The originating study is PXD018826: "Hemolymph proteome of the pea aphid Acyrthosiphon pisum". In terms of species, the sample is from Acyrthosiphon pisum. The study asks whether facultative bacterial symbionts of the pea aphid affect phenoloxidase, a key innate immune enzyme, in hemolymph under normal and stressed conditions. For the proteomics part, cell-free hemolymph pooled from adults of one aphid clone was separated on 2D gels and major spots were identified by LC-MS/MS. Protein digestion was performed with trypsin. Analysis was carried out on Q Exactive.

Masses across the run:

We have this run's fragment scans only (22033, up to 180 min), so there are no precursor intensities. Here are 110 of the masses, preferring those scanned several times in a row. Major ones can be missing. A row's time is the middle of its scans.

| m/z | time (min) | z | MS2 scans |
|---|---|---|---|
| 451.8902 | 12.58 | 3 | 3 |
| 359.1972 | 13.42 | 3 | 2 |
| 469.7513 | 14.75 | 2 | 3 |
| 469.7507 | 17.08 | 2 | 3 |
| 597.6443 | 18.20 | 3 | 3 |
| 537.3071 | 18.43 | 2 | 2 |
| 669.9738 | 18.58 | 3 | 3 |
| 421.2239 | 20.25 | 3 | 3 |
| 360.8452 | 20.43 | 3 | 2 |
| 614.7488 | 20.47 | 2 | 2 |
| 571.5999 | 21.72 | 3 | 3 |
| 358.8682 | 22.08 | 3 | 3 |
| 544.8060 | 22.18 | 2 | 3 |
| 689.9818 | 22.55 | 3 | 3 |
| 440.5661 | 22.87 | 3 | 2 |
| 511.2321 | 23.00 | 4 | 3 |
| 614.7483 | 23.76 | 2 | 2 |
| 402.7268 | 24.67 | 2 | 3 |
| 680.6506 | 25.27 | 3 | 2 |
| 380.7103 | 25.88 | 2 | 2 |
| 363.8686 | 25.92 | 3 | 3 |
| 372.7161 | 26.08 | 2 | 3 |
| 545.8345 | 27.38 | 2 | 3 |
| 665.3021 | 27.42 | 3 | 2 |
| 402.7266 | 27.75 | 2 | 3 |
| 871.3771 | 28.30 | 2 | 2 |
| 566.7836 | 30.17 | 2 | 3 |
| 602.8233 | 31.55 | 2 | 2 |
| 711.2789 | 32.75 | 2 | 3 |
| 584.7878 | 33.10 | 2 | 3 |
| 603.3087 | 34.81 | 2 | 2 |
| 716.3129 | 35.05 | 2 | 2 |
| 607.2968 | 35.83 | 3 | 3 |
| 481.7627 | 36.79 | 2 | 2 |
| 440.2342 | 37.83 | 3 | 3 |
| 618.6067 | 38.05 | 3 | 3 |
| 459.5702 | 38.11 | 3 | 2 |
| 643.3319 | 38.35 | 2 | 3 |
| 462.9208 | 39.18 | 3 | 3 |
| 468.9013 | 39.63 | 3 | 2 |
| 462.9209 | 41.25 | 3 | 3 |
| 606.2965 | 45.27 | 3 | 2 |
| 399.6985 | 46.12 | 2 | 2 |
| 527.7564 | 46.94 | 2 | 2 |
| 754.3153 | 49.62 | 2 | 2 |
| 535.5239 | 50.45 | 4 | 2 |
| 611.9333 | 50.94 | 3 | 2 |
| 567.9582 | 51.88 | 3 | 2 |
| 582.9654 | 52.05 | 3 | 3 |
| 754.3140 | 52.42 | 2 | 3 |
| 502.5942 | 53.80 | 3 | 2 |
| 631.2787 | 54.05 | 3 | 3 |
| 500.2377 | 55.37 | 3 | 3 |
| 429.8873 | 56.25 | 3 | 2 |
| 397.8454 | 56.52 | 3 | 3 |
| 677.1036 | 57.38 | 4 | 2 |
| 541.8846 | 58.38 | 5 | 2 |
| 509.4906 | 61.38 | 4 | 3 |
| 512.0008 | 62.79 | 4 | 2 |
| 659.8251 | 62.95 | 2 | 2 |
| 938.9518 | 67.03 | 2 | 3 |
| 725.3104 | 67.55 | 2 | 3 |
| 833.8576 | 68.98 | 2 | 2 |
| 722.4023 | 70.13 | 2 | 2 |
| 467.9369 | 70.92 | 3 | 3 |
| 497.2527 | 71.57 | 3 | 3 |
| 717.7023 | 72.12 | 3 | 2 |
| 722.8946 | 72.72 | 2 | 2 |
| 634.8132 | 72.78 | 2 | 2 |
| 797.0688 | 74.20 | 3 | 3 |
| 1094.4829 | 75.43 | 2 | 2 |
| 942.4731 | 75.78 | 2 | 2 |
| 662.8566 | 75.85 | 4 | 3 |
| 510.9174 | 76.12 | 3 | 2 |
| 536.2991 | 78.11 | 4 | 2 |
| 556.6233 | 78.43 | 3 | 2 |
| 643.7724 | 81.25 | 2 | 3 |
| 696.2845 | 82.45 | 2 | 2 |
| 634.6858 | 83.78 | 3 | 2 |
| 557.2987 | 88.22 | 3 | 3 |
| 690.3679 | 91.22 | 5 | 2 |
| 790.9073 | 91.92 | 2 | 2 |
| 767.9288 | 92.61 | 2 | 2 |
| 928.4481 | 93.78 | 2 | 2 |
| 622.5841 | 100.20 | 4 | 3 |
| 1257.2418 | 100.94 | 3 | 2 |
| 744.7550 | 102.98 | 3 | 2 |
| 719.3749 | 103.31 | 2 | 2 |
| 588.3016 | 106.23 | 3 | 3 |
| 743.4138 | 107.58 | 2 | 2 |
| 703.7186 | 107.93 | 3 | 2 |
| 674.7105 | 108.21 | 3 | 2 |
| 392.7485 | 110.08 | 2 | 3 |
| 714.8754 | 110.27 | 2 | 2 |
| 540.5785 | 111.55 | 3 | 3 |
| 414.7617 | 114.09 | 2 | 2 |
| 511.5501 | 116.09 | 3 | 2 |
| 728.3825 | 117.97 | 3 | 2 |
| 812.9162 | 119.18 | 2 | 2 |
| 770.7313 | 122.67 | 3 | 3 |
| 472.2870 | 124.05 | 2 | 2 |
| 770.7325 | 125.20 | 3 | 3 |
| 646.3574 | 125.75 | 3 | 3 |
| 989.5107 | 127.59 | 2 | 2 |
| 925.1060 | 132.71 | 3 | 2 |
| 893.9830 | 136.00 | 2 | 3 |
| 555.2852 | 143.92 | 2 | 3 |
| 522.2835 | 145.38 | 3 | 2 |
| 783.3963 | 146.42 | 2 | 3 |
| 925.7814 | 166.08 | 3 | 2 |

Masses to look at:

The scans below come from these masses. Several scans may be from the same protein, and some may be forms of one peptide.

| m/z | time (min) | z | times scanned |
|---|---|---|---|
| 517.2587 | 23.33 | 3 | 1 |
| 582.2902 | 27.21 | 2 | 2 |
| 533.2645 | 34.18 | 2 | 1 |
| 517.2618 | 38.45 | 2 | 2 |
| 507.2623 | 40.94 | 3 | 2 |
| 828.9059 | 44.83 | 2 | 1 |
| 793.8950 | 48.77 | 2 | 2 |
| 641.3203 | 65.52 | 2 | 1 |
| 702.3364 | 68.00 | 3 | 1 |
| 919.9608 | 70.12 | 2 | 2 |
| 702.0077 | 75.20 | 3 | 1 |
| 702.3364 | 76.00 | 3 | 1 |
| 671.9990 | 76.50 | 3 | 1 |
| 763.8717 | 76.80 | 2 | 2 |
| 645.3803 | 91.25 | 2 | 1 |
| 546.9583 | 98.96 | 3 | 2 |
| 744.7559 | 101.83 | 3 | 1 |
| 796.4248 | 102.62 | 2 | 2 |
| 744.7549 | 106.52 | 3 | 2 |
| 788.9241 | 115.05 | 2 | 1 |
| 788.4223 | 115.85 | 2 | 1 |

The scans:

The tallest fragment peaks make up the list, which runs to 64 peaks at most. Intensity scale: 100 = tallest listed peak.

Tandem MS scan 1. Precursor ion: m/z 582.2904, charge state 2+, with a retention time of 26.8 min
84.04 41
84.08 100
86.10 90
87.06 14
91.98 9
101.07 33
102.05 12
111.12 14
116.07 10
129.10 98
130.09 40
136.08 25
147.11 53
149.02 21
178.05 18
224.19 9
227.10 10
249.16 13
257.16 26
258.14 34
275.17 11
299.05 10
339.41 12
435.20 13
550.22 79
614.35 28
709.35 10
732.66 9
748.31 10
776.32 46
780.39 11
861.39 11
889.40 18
Fragment ions:
84.08 immonium K-NH3
129.10 y(1)-H2O
86.10 immonium L/I
550.22 b(4)
147.11 y(1)
776.32 b(6)
84.04 immonium E-H2O
130.09 y(1)-NH3
258.14 y(2)-NH3
101.07 immonium Q
614.35 y(5)
257.16 y(2)-H2O
136.08 immonium Y
889.40 b(7)
435.20 b(3)
102.05 immonium E
275.17 y(2)
227.10 internal PE
Best match: RYDDPEIQK (confidence 95%)

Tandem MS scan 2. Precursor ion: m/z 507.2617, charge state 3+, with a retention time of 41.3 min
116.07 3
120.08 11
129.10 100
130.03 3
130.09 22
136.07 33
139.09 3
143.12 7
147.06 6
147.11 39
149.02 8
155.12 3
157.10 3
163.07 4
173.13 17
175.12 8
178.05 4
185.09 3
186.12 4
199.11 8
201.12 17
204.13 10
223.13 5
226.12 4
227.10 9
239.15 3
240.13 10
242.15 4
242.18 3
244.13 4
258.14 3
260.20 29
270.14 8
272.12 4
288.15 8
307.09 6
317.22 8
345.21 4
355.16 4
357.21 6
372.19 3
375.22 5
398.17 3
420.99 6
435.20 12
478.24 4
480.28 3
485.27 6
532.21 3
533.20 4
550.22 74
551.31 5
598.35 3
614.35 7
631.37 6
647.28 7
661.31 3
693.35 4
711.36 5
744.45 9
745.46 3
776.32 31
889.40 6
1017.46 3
Against scan 1, the neutral mass is about 356.20 Da heavier. Shared peaks include scan 1's b(3), b(4), b(6), b(7) and y(1). Shifted by that mass: scan 1's y(2) to 631.37 (y(5) here).
Fragment ions:
129.10 y(1)-H2O
550.22 b(4)
147.11 y(1)
136.07 immonium Y
776.32 b(6)
260.20 y(2)
130.09 y(1)-NH3
435.20 b(3)
744.45 y(6)
227.10 internal PE
199.11 internal PE-CO
614.35 y(5)-NH3
647.28 b(5)
889.40 b(7)
631.37 y(5)
485.27 internal IQKD
357.21 y(3)-H2O
375.22 y(3)
711.36 internal PEIQKD
242.15 internal IQ
244.13 internal KD
533.20 b(4)-NH3
1017.46 b(8)
532.21 b(4)-H2O
242.18 y(2)-H2O
372.19 internal QKD
Best match: RYDDPEIQKDLK (confidence 99%)

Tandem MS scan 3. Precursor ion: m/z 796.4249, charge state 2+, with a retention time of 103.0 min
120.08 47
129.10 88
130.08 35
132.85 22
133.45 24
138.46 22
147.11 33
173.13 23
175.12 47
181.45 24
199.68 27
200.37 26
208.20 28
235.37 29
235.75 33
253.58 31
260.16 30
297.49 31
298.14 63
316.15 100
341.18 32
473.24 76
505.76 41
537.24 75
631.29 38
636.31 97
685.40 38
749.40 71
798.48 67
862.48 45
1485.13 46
Fragment ions:
316.15 b(3)
636.31 y(6)
473.24 y(5)-CH4SO
537.24 y(5)
749.40 y(7)
798.48 y(8)-CH4SO
298.14 b(3)-H2O
175.12 y(1)
862.48 y(8)
631.29 b(6)
685.40 y(7)-CH4SO
173.13 a(2)
Best match: LSDISDVLLVGGM(ox)TR (confidence 99%)

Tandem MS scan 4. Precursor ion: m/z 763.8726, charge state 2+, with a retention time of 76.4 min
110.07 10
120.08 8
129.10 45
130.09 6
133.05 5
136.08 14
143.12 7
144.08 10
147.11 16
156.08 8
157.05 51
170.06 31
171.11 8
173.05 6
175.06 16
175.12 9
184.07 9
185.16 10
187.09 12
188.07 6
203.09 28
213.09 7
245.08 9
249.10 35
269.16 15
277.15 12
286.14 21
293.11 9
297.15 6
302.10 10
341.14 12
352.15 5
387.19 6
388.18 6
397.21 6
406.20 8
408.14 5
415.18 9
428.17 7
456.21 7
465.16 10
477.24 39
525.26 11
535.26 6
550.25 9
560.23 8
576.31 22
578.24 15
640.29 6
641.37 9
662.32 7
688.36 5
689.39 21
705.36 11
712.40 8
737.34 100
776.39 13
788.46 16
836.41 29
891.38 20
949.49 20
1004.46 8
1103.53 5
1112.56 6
Fragment ions:
737.34 y(6)
129.10 y(1)-H2O
836.41 y(7)
286.14 b(3)
949.49 y(8)
147.11 y(1)
578.24 b(5)
136.08 immonium Y
341.14 internal PDQ
525.26 y(4)
302.10 internal GDE
465.16 internal GDEY
550.25 a(5)
415.18 b(4)
171.11 b(2)
406.20 internal EYL
560.23 b(5)-H2O
143.12 a(2)
428.17 internal PDQS
388.18 internal EYL-H2O
397.21 y(3)
640.29 y(5)
130.09 y(1)-NH3
387.19 a(4)
1112.56 y(9)
408.14 internal DEY
Best match: IGDEYLVPDQSYK (confidence 99%)

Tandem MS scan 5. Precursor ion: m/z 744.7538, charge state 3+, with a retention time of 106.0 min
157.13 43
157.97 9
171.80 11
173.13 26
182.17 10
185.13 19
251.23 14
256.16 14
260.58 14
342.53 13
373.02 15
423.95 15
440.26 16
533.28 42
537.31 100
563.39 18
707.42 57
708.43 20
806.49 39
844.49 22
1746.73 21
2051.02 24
Fragment ions:
537.31 y(5)
707.42 y(7)
157.13 a(2)
806.49 y(8)
185.13 b(2)
440.26 y(4)
256.16 b(3)
Best match: AIAADNKPLGQFSLVGIPPAPR (confidence 90%)

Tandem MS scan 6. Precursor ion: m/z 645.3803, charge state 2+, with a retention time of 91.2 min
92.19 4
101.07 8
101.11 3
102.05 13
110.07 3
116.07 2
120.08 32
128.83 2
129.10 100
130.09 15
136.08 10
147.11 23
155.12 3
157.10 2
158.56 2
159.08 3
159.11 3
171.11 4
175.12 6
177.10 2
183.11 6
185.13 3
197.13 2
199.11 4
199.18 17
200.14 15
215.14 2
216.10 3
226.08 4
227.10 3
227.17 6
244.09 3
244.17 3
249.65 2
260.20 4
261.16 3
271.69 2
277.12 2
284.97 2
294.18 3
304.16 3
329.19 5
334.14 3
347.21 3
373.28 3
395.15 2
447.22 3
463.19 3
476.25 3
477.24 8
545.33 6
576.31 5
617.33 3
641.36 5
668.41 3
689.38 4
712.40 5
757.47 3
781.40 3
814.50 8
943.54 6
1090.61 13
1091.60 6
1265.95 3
Fragment ions:
129.10 y(1)-H2O
120.08 immonium F
147.11 y(1)
130.09 y(1)-NH3
200.14 b(2)
102.05 immonium E
1090.61 y(10)
814.50 y(8)
545.33 y(5)
183.11 b(2)-NH3
943.54 y(9)
329.19 b(3)-H2O
260.20 y(2)
447.22 internal FEGL
347.21 b(3)
476.25 b(4)
373.28 y(3)
101.11 immonium K
334.14 internal FEG
Best match: AKFEGLVGDLIK (confidence 90%)

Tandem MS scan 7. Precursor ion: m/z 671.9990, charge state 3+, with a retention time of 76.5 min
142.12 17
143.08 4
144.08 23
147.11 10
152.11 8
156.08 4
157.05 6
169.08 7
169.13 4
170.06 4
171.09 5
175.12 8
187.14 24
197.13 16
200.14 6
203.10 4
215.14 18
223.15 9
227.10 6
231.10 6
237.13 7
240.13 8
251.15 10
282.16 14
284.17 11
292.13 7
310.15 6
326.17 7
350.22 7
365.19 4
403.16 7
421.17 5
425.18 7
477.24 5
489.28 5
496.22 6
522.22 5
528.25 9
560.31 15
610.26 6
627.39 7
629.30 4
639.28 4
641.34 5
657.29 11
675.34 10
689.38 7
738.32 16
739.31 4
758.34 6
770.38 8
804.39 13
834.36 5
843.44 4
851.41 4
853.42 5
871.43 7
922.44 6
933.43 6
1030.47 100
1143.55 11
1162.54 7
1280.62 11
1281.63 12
Fragment ions:
1030.47 y(9)
187.14 a(2)
215.14 b(2)
197.13 b(2)-H2O
560.31 y(5)
804.39 y(7)
1281.63 y(11) 13C
1143.55 y(10)
1280.62 y(11)
251.15 internal HI
675.34 y(6)
223.15 internal HI-CO
528.25 internal YQVH
175.12 y(1)
326.17 b(3)-H2O
237.13 internal VH
350.22 internal VHI
871.43 b(7)
292.13 internal YQ
403.16 internal EYQ-H2O
933.43 y(8)
231.10 internal TE
227.10 internal PE
489.28 y(4)
853.42 b(7)-H2O
421.17 internal EYQ
522.22 internal TEYQ
203.10 internal TE-CO
365.19 internal QVH
843.44 a(7)
Best match: LTEYQVHIPEEDASNIR (confidence 99%)

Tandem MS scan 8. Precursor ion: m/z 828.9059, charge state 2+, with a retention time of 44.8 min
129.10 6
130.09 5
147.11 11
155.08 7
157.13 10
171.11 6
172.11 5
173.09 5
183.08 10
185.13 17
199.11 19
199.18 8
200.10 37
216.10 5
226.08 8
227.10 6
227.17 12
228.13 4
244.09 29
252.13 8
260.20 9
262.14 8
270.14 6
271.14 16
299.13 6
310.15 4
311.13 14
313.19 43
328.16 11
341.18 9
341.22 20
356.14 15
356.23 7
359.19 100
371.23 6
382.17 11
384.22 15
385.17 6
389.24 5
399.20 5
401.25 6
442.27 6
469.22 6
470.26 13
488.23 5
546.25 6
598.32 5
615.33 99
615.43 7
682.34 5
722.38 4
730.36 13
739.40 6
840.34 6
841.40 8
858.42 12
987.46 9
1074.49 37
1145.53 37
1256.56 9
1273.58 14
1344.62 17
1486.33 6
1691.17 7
Fragment ions:
615.33 y(5)
313.19 b(3)
1145.53 y(10)
1074.49 y(9)
200.10 internal AQ
244.09 internal QD
199.11 internal PE-CO
185.13 b(2)
1344.62 y(12)
271.14 internal AQA
384.22 b(4)
356.14 internal PEE
1273.58 y(11)
730.36 y(6)
858.42 y(7)
328.16 internal QAQ
147.11 y(1)
157.13 a(2)
987.46 y(8)
260.20 y(2)
1256.56 y(11)-NH3
841.40 y(7)-NH3
371.23 y(3)-H2O
227.10 internal PE
129.10 y(1)-H2O
172.11 internal AQ-CO
399.20 internal AQAQ
389.24 y(3)
130.09 y(1)-NH3
216.10 internal QD-CO
Best match: IAQAQASEQDPEELK (confidence 99%)

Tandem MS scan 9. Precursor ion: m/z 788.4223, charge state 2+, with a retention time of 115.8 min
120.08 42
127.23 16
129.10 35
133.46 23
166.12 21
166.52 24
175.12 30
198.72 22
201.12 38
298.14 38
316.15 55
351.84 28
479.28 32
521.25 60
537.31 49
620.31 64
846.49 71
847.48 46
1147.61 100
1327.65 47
Against scan 3, the neutral mass is about 16.01 Da lighter. Recurring here: that scan's b(3) and y(1). Moved by the same mass: scan 3's y(5) to 521.25, y(6) to 620.31, y(8) to 846.49.
Fragment ions:
1147.61 y(11)
846.49 y(8)
620.31 y(6)
521.25 y(5)
316.15 b(3)
201.12 b(2)
298.14 b(3)-H2O
175.12 y(1)
Best match: LSDISDVLLVGGMTR (confidence 99%)

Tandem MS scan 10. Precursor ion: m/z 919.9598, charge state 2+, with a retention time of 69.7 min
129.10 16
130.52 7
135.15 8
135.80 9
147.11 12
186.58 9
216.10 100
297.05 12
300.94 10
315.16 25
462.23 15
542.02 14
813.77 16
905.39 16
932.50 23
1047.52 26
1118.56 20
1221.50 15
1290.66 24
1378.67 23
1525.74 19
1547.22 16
Fragment ions:
216.10 b(2)
1047.52 y(9)
315.16 b(3)
1290.66 y(12)
932.50 y(8)
1118.56 y(10)
129.10 y(1)-H2O
462.23 b(4)
147.11 y(1)
Best match: SQVFSTAADSQTQVEIK (confidence 99%)

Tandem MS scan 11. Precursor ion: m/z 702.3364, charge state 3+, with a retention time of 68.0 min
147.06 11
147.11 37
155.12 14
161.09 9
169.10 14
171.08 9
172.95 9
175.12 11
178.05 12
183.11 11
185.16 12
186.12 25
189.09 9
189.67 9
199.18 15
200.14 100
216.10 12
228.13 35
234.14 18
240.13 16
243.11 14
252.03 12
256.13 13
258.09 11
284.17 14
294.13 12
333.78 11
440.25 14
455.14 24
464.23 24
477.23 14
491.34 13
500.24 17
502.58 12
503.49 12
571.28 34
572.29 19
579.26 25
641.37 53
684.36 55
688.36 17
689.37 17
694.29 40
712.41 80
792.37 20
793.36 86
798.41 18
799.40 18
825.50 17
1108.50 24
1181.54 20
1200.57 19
Fragment ions:
793.36 y(7)
684.36 b(6)
694.29 y(6)
147.11 y(1)
571.28 b(5)
579.26 y(5)
464.23 y(4)
1108.50 y(10)
1181.54 b(11)-H2O
234.14 y(2)
798.41 b(7)
500.24 b(4)
Best match: DRVEALNQADSIVN(deam)DTESK (confidence 99%)

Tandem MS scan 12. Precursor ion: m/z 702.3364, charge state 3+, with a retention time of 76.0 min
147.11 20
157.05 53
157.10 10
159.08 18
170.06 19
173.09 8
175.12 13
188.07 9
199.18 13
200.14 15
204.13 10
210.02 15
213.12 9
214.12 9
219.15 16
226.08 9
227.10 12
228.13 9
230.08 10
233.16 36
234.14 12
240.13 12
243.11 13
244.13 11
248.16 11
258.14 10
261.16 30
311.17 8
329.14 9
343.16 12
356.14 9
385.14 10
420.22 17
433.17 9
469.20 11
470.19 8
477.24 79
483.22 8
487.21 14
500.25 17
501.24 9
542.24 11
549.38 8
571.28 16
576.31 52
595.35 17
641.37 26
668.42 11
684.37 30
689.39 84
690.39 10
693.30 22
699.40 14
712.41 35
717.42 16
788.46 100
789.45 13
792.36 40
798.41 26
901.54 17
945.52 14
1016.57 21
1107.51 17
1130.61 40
Same precursor as scan 11, but 8 min later. A modification may sit on another residue here, which would move the fragments between the two sites. The peaks in common include that scan's b(4), b(5), b(6), b(7), y(1) and y(2).
Fragment ions:
792.36 y(7)
684.37 b(6)
798.41 b(7)
693.30 y(6)
147.11 y(1)
500.25 b(4)
1107.51 y(10)
571.28 b(5)
234.14 y(2)
483.22 b(4)-NH3
173.09 y(3)-H2O^2+
Best match: DRVEALNQ(deam)ADSIVNDTESK (confidence 60%) or DRVEALNQADSIVNDTESK selected as M+1 (confidence 20%) or something unlisted (confidence 20%)

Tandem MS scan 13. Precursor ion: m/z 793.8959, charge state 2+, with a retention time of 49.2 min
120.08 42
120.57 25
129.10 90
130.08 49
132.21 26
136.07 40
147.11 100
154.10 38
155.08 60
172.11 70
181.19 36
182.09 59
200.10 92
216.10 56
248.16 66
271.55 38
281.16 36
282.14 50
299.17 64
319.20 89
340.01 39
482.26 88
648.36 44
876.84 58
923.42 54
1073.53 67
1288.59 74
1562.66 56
Fragment ions:
147.11 y(1)
200.10 b(2)
129.10 y(1)-H2O
319.20 y(3)
482.26 y(4)
1288.59 y(11)
172.11 a(2)
1073.53 y(9)
248.16 y(2)
299.17 b(3)
182.09 b(2)-H2O
216.10 internal TN
282.14 b(3)-NH3
130.08 y(1)-NH3
120.08 immonium F
136.07 immonium Y
281.16 b(3)-H2O
Best match: QAVTNTQNTFYATK (confidence 99%)

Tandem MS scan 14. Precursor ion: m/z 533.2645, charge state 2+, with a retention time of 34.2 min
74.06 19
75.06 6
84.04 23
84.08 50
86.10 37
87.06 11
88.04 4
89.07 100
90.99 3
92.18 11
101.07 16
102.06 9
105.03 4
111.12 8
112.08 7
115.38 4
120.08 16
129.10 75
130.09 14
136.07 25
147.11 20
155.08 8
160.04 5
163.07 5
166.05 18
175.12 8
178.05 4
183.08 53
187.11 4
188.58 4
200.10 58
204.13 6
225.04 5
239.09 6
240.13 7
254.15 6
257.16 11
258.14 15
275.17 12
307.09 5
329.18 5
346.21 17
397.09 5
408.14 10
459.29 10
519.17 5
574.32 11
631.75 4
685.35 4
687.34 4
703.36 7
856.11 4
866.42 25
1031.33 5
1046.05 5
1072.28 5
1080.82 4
Fragment ions:
129.10 y(1)-H2O
200.10 b(2)
183.08 b(2)-NH3
84.08 immonium K-NH3
86.10 immonium L/I
866.42 y(7)
136.07 immonium Y
84.04 immonium E-H2O
147.11 y(1)
346.21 y(3)
101.07 immonium Q
258.14 y(2)-NH3
130.09 y(1)-NH3
275.17 y(2)
257.16 y(2)-H2O
574.32 y(5)
408.14 internal YED
459.29 y(4)
102.06 immonium E
703.36 y(6)
329.18 y(3)-NH3
685.35 y(6)-H2O
88.04 immonium D
Best match: AQYEDIAQK (confidence 99%)

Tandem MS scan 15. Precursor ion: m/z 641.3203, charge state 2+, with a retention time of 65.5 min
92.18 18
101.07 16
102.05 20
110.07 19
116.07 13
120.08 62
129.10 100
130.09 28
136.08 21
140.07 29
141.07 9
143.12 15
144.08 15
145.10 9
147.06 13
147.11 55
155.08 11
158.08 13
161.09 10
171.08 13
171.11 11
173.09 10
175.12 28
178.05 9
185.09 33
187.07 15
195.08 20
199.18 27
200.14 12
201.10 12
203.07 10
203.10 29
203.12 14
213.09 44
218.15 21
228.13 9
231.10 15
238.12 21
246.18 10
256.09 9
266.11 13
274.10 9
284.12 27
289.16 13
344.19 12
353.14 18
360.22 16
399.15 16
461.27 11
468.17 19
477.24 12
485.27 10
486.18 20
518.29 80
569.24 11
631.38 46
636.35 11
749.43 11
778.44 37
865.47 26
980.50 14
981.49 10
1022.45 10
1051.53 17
Fragment ions:
129.10 y(1)-H2O
518.29 y(5)
120.08 immonium F
147.11 y(1)
631.38 y(6)
213.09 b(2)-H2O
778.44 y(7)
203.10 a(2)
130.09 y(1)-NH3
284.12 b(3)-H2O
865.47 y(8)
102.05 a(1)
486.18 b(5)-H2O
1051.53 y(10)
399.15 b(4)-H2O
360.22 y(3)
143.12 internal LG-CO
187.07 internal AD
231.10 b(2)
980.50 y(9)
461.27 y(4)
171.11 internal LG
155.08 internal TA-H2O
203.07 internal DS
246.18 y(2)
173.09 internal TA
145.10 internal TA-CO
256.09 internal ADS-H2O
274.10 internal ADS
Best match: ETADSFLGTNVK (confidence 99%)

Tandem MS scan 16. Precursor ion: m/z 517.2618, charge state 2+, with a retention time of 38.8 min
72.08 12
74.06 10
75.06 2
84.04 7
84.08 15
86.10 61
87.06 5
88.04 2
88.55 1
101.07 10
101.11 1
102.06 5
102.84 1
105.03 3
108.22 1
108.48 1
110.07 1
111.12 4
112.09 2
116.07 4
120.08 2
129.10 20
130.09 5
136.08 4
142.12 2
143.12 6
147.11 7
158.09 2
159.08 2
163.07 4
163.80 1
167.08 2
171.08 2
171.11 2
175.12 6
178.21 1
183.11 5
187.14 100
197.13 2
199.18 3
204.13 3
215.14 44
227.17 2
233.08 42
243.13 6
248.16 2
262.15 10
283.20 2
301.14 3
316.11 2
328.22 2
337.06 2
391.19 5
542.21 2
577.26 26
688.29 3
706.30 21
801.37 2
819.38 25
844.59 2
Fragment ions:
187.14 a(2)
86.10 immonium L/I
215.14 b(2)
577.26 y(5)
819.38 y(7)
706.30 y(6)
262.15 y(2)
74.06 a(1)
84.04 immonium E-H2O
243.13 internal LE
175.12 y(1)
102.06 immonium E
391.19 y(3)
688.29 y(6)-H2O
199.18 internal LL-CO
227.17 internal LL
158.09 y(1)-NH3
316.11 internal EGE
801.37 y(7)-H2O
197.13 b(2)-H2O
328.22 b(3)
112.09 immonium R-NH3
Best match: TLLEGEESR (confidence 95%)

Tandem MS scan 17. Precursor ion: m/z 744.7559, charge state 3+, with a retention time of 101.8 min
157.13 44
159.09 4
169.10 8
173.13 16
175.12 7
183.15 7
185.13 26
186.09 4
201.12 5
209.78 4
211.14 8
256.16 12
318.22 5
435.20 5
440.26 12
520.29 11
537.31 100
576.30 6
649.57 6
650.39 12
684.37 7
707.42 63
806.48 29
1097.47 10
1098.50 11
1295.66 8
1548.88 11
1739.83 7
Same precursor as scan 5, but 4 min earlier. The peaks in common include that scan's b(2), b(3), y(4), y(5), y(7) and y(8).
Fragment ions:
537.31 y(5)
707.42 y(7)
157.13 a(2)
806.48 y(8)
185.13 b(2)
173.13 internal SL-CO
256.16 b(3)
440.26 y(4)
650.39 y(6)
1548.88 y(15)
520.29 y(5)-NH3
1295.66 b(13)-H2O
211.14 internal PL
169.10 internal PA
175.12 y(1)
684.37 b(7)
183.15 internal PL-CO
201.12 internal SL
186.09 internal GQ
Best match: AIAADNKPLGQFSLVGIPPAPR (confidence 90%)

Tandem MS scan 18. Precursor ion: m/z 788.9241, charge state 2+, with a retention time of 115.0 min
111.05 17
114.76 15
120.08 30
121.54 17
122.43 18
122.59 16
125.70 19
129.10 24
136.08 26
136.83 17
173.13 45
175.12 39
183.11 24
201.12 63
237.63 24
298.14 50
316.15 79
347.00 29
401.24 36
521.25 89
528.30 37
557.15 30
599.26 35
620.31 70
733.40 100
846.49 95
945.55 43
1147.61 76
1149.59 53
Fragment ions:
733.40 y(7)
846.49 y(8)
521.25 y(5)
316.15 b(3)
1147.61 y(11)
620.31 y(6)
201.12 b(2)
298.14 b(3)-H2O
173.13 a(2)
945.55 y(9)
175.12 y(1)
183.11 b(2)-H2O
Best match: LSDISDVLLVGGMTR selected as M+1 (confidence 99%)

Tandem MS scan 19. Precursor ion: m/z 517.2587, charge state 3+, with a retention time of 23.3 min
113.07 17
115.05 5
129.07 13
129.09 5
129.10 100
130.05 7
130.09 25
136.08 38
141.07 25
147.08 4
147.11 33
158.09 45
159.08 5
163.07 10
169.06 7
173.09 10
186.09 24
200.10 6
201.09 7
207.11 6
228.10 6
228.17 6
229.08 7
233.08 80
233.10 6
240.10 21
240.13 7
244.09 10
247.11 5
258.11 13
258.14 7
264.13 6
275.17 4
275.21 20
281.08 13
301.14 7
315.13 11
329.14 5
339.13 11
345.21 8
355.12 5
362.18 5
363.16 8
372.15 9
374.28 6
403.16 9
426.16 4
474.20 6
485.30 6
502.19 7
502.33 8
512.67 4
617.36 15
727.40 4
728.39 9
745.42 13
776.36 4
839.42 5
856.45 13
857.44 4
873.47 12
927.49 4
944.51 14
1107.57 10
Fragment ions:
129.10 y(1)-H2O
158.09 a(2)
136.08 immonium Y
147.11 y(1)
130.09 y(1)-NH3
186.09 b(2)
275.21 y(2)
617.36 y(5)
944.51 y(8)
745.42 y(6)
856.45 y(7)-NH3
873.47 y(7)
315.13 b(3)
1107.57 y(9)
372.15 internal QQD
728.39 y(6)-NH3
502.33 y(4)
363.16 internal QYA
169.06 b(2)-NH3
374.28 y(3)
485.30 y(4)-NH3
329.14 internal AEQ
927.49 y(8)-NH3
727.40 y(6)-H2O
426.16 b(4)-NH3
Best match: NAEQYAQQDQVKK (confidence 99%)

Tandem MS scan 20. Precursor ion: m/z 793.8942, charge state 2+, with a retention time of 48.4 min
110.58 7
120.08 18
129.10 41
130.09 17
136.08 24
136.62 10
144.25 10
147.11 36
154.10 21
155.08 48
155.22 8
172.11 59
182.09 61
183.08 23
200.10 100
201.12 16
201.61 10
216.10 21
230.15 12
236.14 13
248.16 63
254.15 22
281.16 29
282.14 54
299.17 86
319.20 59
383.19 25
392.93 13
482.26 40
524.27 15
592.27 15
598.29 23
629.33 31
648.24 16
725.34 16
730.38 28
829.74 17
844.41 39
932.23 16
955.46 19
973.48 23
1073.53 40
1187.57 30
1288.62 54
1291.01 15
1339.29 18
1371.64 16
The same precursor as scan 13. The peaks in common include that scan's b(2), b(3), y(1), y(2), y(3), y(4), y(9) and y(11).
Fragment ions:
200.10 b(2)
299.17 b(3)
248.16 y(2)
182.09 b(2)-H2O
319.20 y(3)
172.11 a(2)
1288.62 y(11)
282.14 b(3)-NH3
129.10 y(1)-H2O
482.26 y(4)
1073.53 y(9)
844.41 y(7)
147.11 y(1)
1187.57 y(10)
281.16 b(3)-H2O
730.38 y(6)
383.19 b(4)-NH3
136.08 immonium Y
183.08 b(2)-NH3
216.10 internal TN
955.46 y(8)-NH3
120.08 immonium F
130.09 y(1)-NH3
201.12 internal VT
230.15 y(2)-H2O
Best match: QAVTNTQNTFYATK (confidence 99%)

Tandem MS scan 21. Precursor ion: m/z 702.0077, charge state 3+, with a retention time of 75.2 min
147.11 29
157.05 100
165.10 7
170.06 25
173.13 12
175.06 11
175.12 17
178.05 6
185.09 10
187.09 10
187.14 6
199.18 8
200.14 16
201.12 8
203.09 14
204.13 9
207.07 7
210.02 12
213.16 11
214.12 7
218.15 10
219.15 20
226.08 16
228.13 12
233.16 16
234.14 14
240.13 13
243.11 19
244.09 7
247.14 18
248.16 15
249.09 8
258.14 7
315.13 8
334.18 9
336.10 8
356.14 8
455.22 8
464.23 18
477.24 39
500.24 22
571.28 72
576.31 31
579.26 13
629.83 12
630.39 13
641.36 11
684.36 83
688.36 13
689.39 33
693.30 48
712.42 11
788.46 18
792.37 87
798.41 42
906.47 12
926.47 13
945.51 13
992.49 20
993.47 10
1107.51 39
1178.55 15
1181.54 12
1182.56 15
Relative to scan 11, this peptide measures about 0.99 Da lighter. Recurring here: that scan's b(4), b(5), b(6), b(7), y(1), y(2), y(4) and y(5). Shifted by that mass: that scan's y(6) to 693.30, y(7) to 792.37, y(10) to 1107.51.
Fragment ions:
792.37 y(7)
684.36 b(6)
571.28 b(5)
693.30 y(6)
798.41 b(7)
1107.51 y(10)
147.11 y(1)
500.24 b(4)
992.49 y(9)
243.11 internal NQ
464.23 y(4)
200.14 internal LN-CO
1178.55 y(11)
234.14 y(2)
579.26 y(5)
926.47 b(8)
228.13 internal LN
1181.54 b(11)-H2O
173.13 internal SI-CO
213.16 internal IV
334.18 b(6)-NH3^2+
455.22 b(8)-NH3^2+
201.12 internal SI
315.13 internal QAD
214.12 internal VN
Best match: DRVEALNQADSIVNDTESK (confidence 99%)

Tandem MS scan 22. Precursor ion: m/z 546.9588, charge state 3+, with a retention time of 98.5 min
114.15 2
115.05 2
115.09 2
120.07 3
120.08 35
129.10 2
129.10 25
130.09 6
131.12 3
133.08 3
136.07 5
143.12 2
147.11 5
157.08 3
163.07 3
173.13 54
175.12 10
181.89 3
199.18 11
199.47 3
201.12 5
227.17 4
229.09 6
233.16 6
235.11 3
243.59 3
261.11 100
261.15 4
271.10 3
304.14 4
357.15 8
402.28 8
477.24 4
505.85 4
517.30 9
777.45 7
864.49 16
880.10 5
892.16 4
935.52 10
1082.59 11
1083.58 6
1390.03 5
Fragment ions:
173.13 a(2)
120.08 immonium F
864.49 y(7)
1082.59 y(9)
175.12 y(1)
935.52 y(8)
517.30 y(4)
357.15 internal NNQ
402.28 y(3)
777.45 y(6)
201.12 b(2)
Best match: SLNNQFASFIDKVR (confidence 99%)

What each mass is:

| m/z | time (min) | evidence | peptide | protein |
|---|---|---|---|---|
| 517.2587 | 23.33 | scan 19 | NAEQYAQQDQVKK | Heat shock 70 kDa protein cognate 5 (A0A8R2A5K5) |
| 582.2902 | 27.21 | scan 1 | RYDDPEIQK | Heat shock 70 kDa protein cognate 5 (A0A8R2A5K5) |
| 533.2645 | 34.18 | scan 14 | AQYEDIAQK | KRT1 of Homo sapiens (or a close relative), a contaminant |
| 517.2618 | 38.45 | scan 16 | TLLEGEESR | KRT1 of Homo sapiens (or a close relative), a contaminant |
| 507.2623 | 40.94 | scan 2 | RYDDPEIQKDLK | Heat shock 70 kDa protein cognate 5 (A0A8R2A5K5) |
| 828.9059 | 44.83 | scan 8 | IAQAQASEQDPEELK | Heat shock 70 kDa protein cognate 5 (A0A8R2A5K5) |
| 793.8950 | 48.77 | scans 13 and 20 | QAVTNTQNTFYATK | Heat shock 70 kDa protein cognate 5 (A0A8R2A5K5) |
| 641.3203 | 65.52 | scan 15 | ETADSFLGTNVK | Heat shock 70 kDa protein cognate 5 (A0A8R2A5K5) |
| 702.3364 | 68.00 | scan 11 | DRVEALNQADSIVN(deam)DTESK | Heat shock 70 kDa protein cognate 5 (A0A8R2A5K5) |
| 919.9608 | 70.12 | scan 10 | SQVFSTAADSQTQVEIK | Heat shock 70 kDa protein cognate 5 (A0A8R2A5K5) |
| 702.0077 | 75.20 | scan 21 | DRVEALNQADSIVNDTESK | Heat shock 70 kDa protein cognate 5 (A0A8R2A5K5) |
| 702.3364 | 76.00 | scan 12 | DRVEALNQ(deam)ADSIVNDTESK (uncertain) | Heat shock 70 kDa protein cognate 5 (A0A8R2A5K5) |
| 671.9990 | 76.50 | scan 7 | LTEYQVHIPEEDASNIR | Heat shock 70 kDa protein cognate 5 (A0A8R2A5K5) |
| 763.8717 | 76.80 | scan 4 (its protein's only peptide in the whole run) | IGDEYLVPDQSYK | Trifunctional nucleotide phosphoesterase protein YfkN (A0A8R2NVE7) (rests on one peptide) |
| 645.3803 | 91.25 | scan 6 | AKFEGLVGDLIK | Heat shock 70 kDa protein cognate 5 (A0A8R2A5K5) |
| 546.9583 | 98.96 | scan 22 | SLNNQFASFIDKVR | KRT1 of Homo sapiens (or a close relative), a contaminant |
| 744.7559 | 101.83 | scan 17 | AIAADNKPLGQFSLVGIPPAPR | Heat shock 70 kDa protein cognate 5 (A0A8R2A5K5) |
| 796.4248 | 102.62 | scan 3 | LSDISDVLLVGGM(ox)TR | Heat shock 70 kDa protein cognate 5 (A0A8R2A5K5) |
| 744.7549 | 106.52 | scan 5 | AIAADNKPLGQFSLVGIPPAPR | Heat shock 70 kDa protein cognate 5 (A0A8R2A5K5) |
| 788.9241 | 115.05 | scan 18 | LSDISDVLLVGGMTR selected as M+1 | Heat shock 70 kDa protein cognate 5 (A0A8R2A5K5) |
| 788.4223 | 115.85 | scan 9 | LSDISDVLLVGGMTR | Heat shock 70 kDa protein cognate 5 (A0A8R2A5K5) |

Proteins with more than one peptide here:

- Scans 1, 2, 3, 5, 6, 7, 8, 9, 10, 11, 12, 13, 15, 17, 18, 19, 20 and 21: 12 peptides of Heat shock 70 kDa protein cognate 5 (A0A8R2A5K5). These scans cover residues 100-113, 119-130, 169-180, 342-353, 370-384, 462-478, 485-506, 557-605 and 615-629 of its 680 residues.
- Scans 14, 16 and 22: 3 peptides of Keratin, type II cytoskeletal 1 (KRT1, P04264, Homo sapiens), a common contaminant. These scans cover residues 186-199, 356-364 and 484-492 of its 644 residues.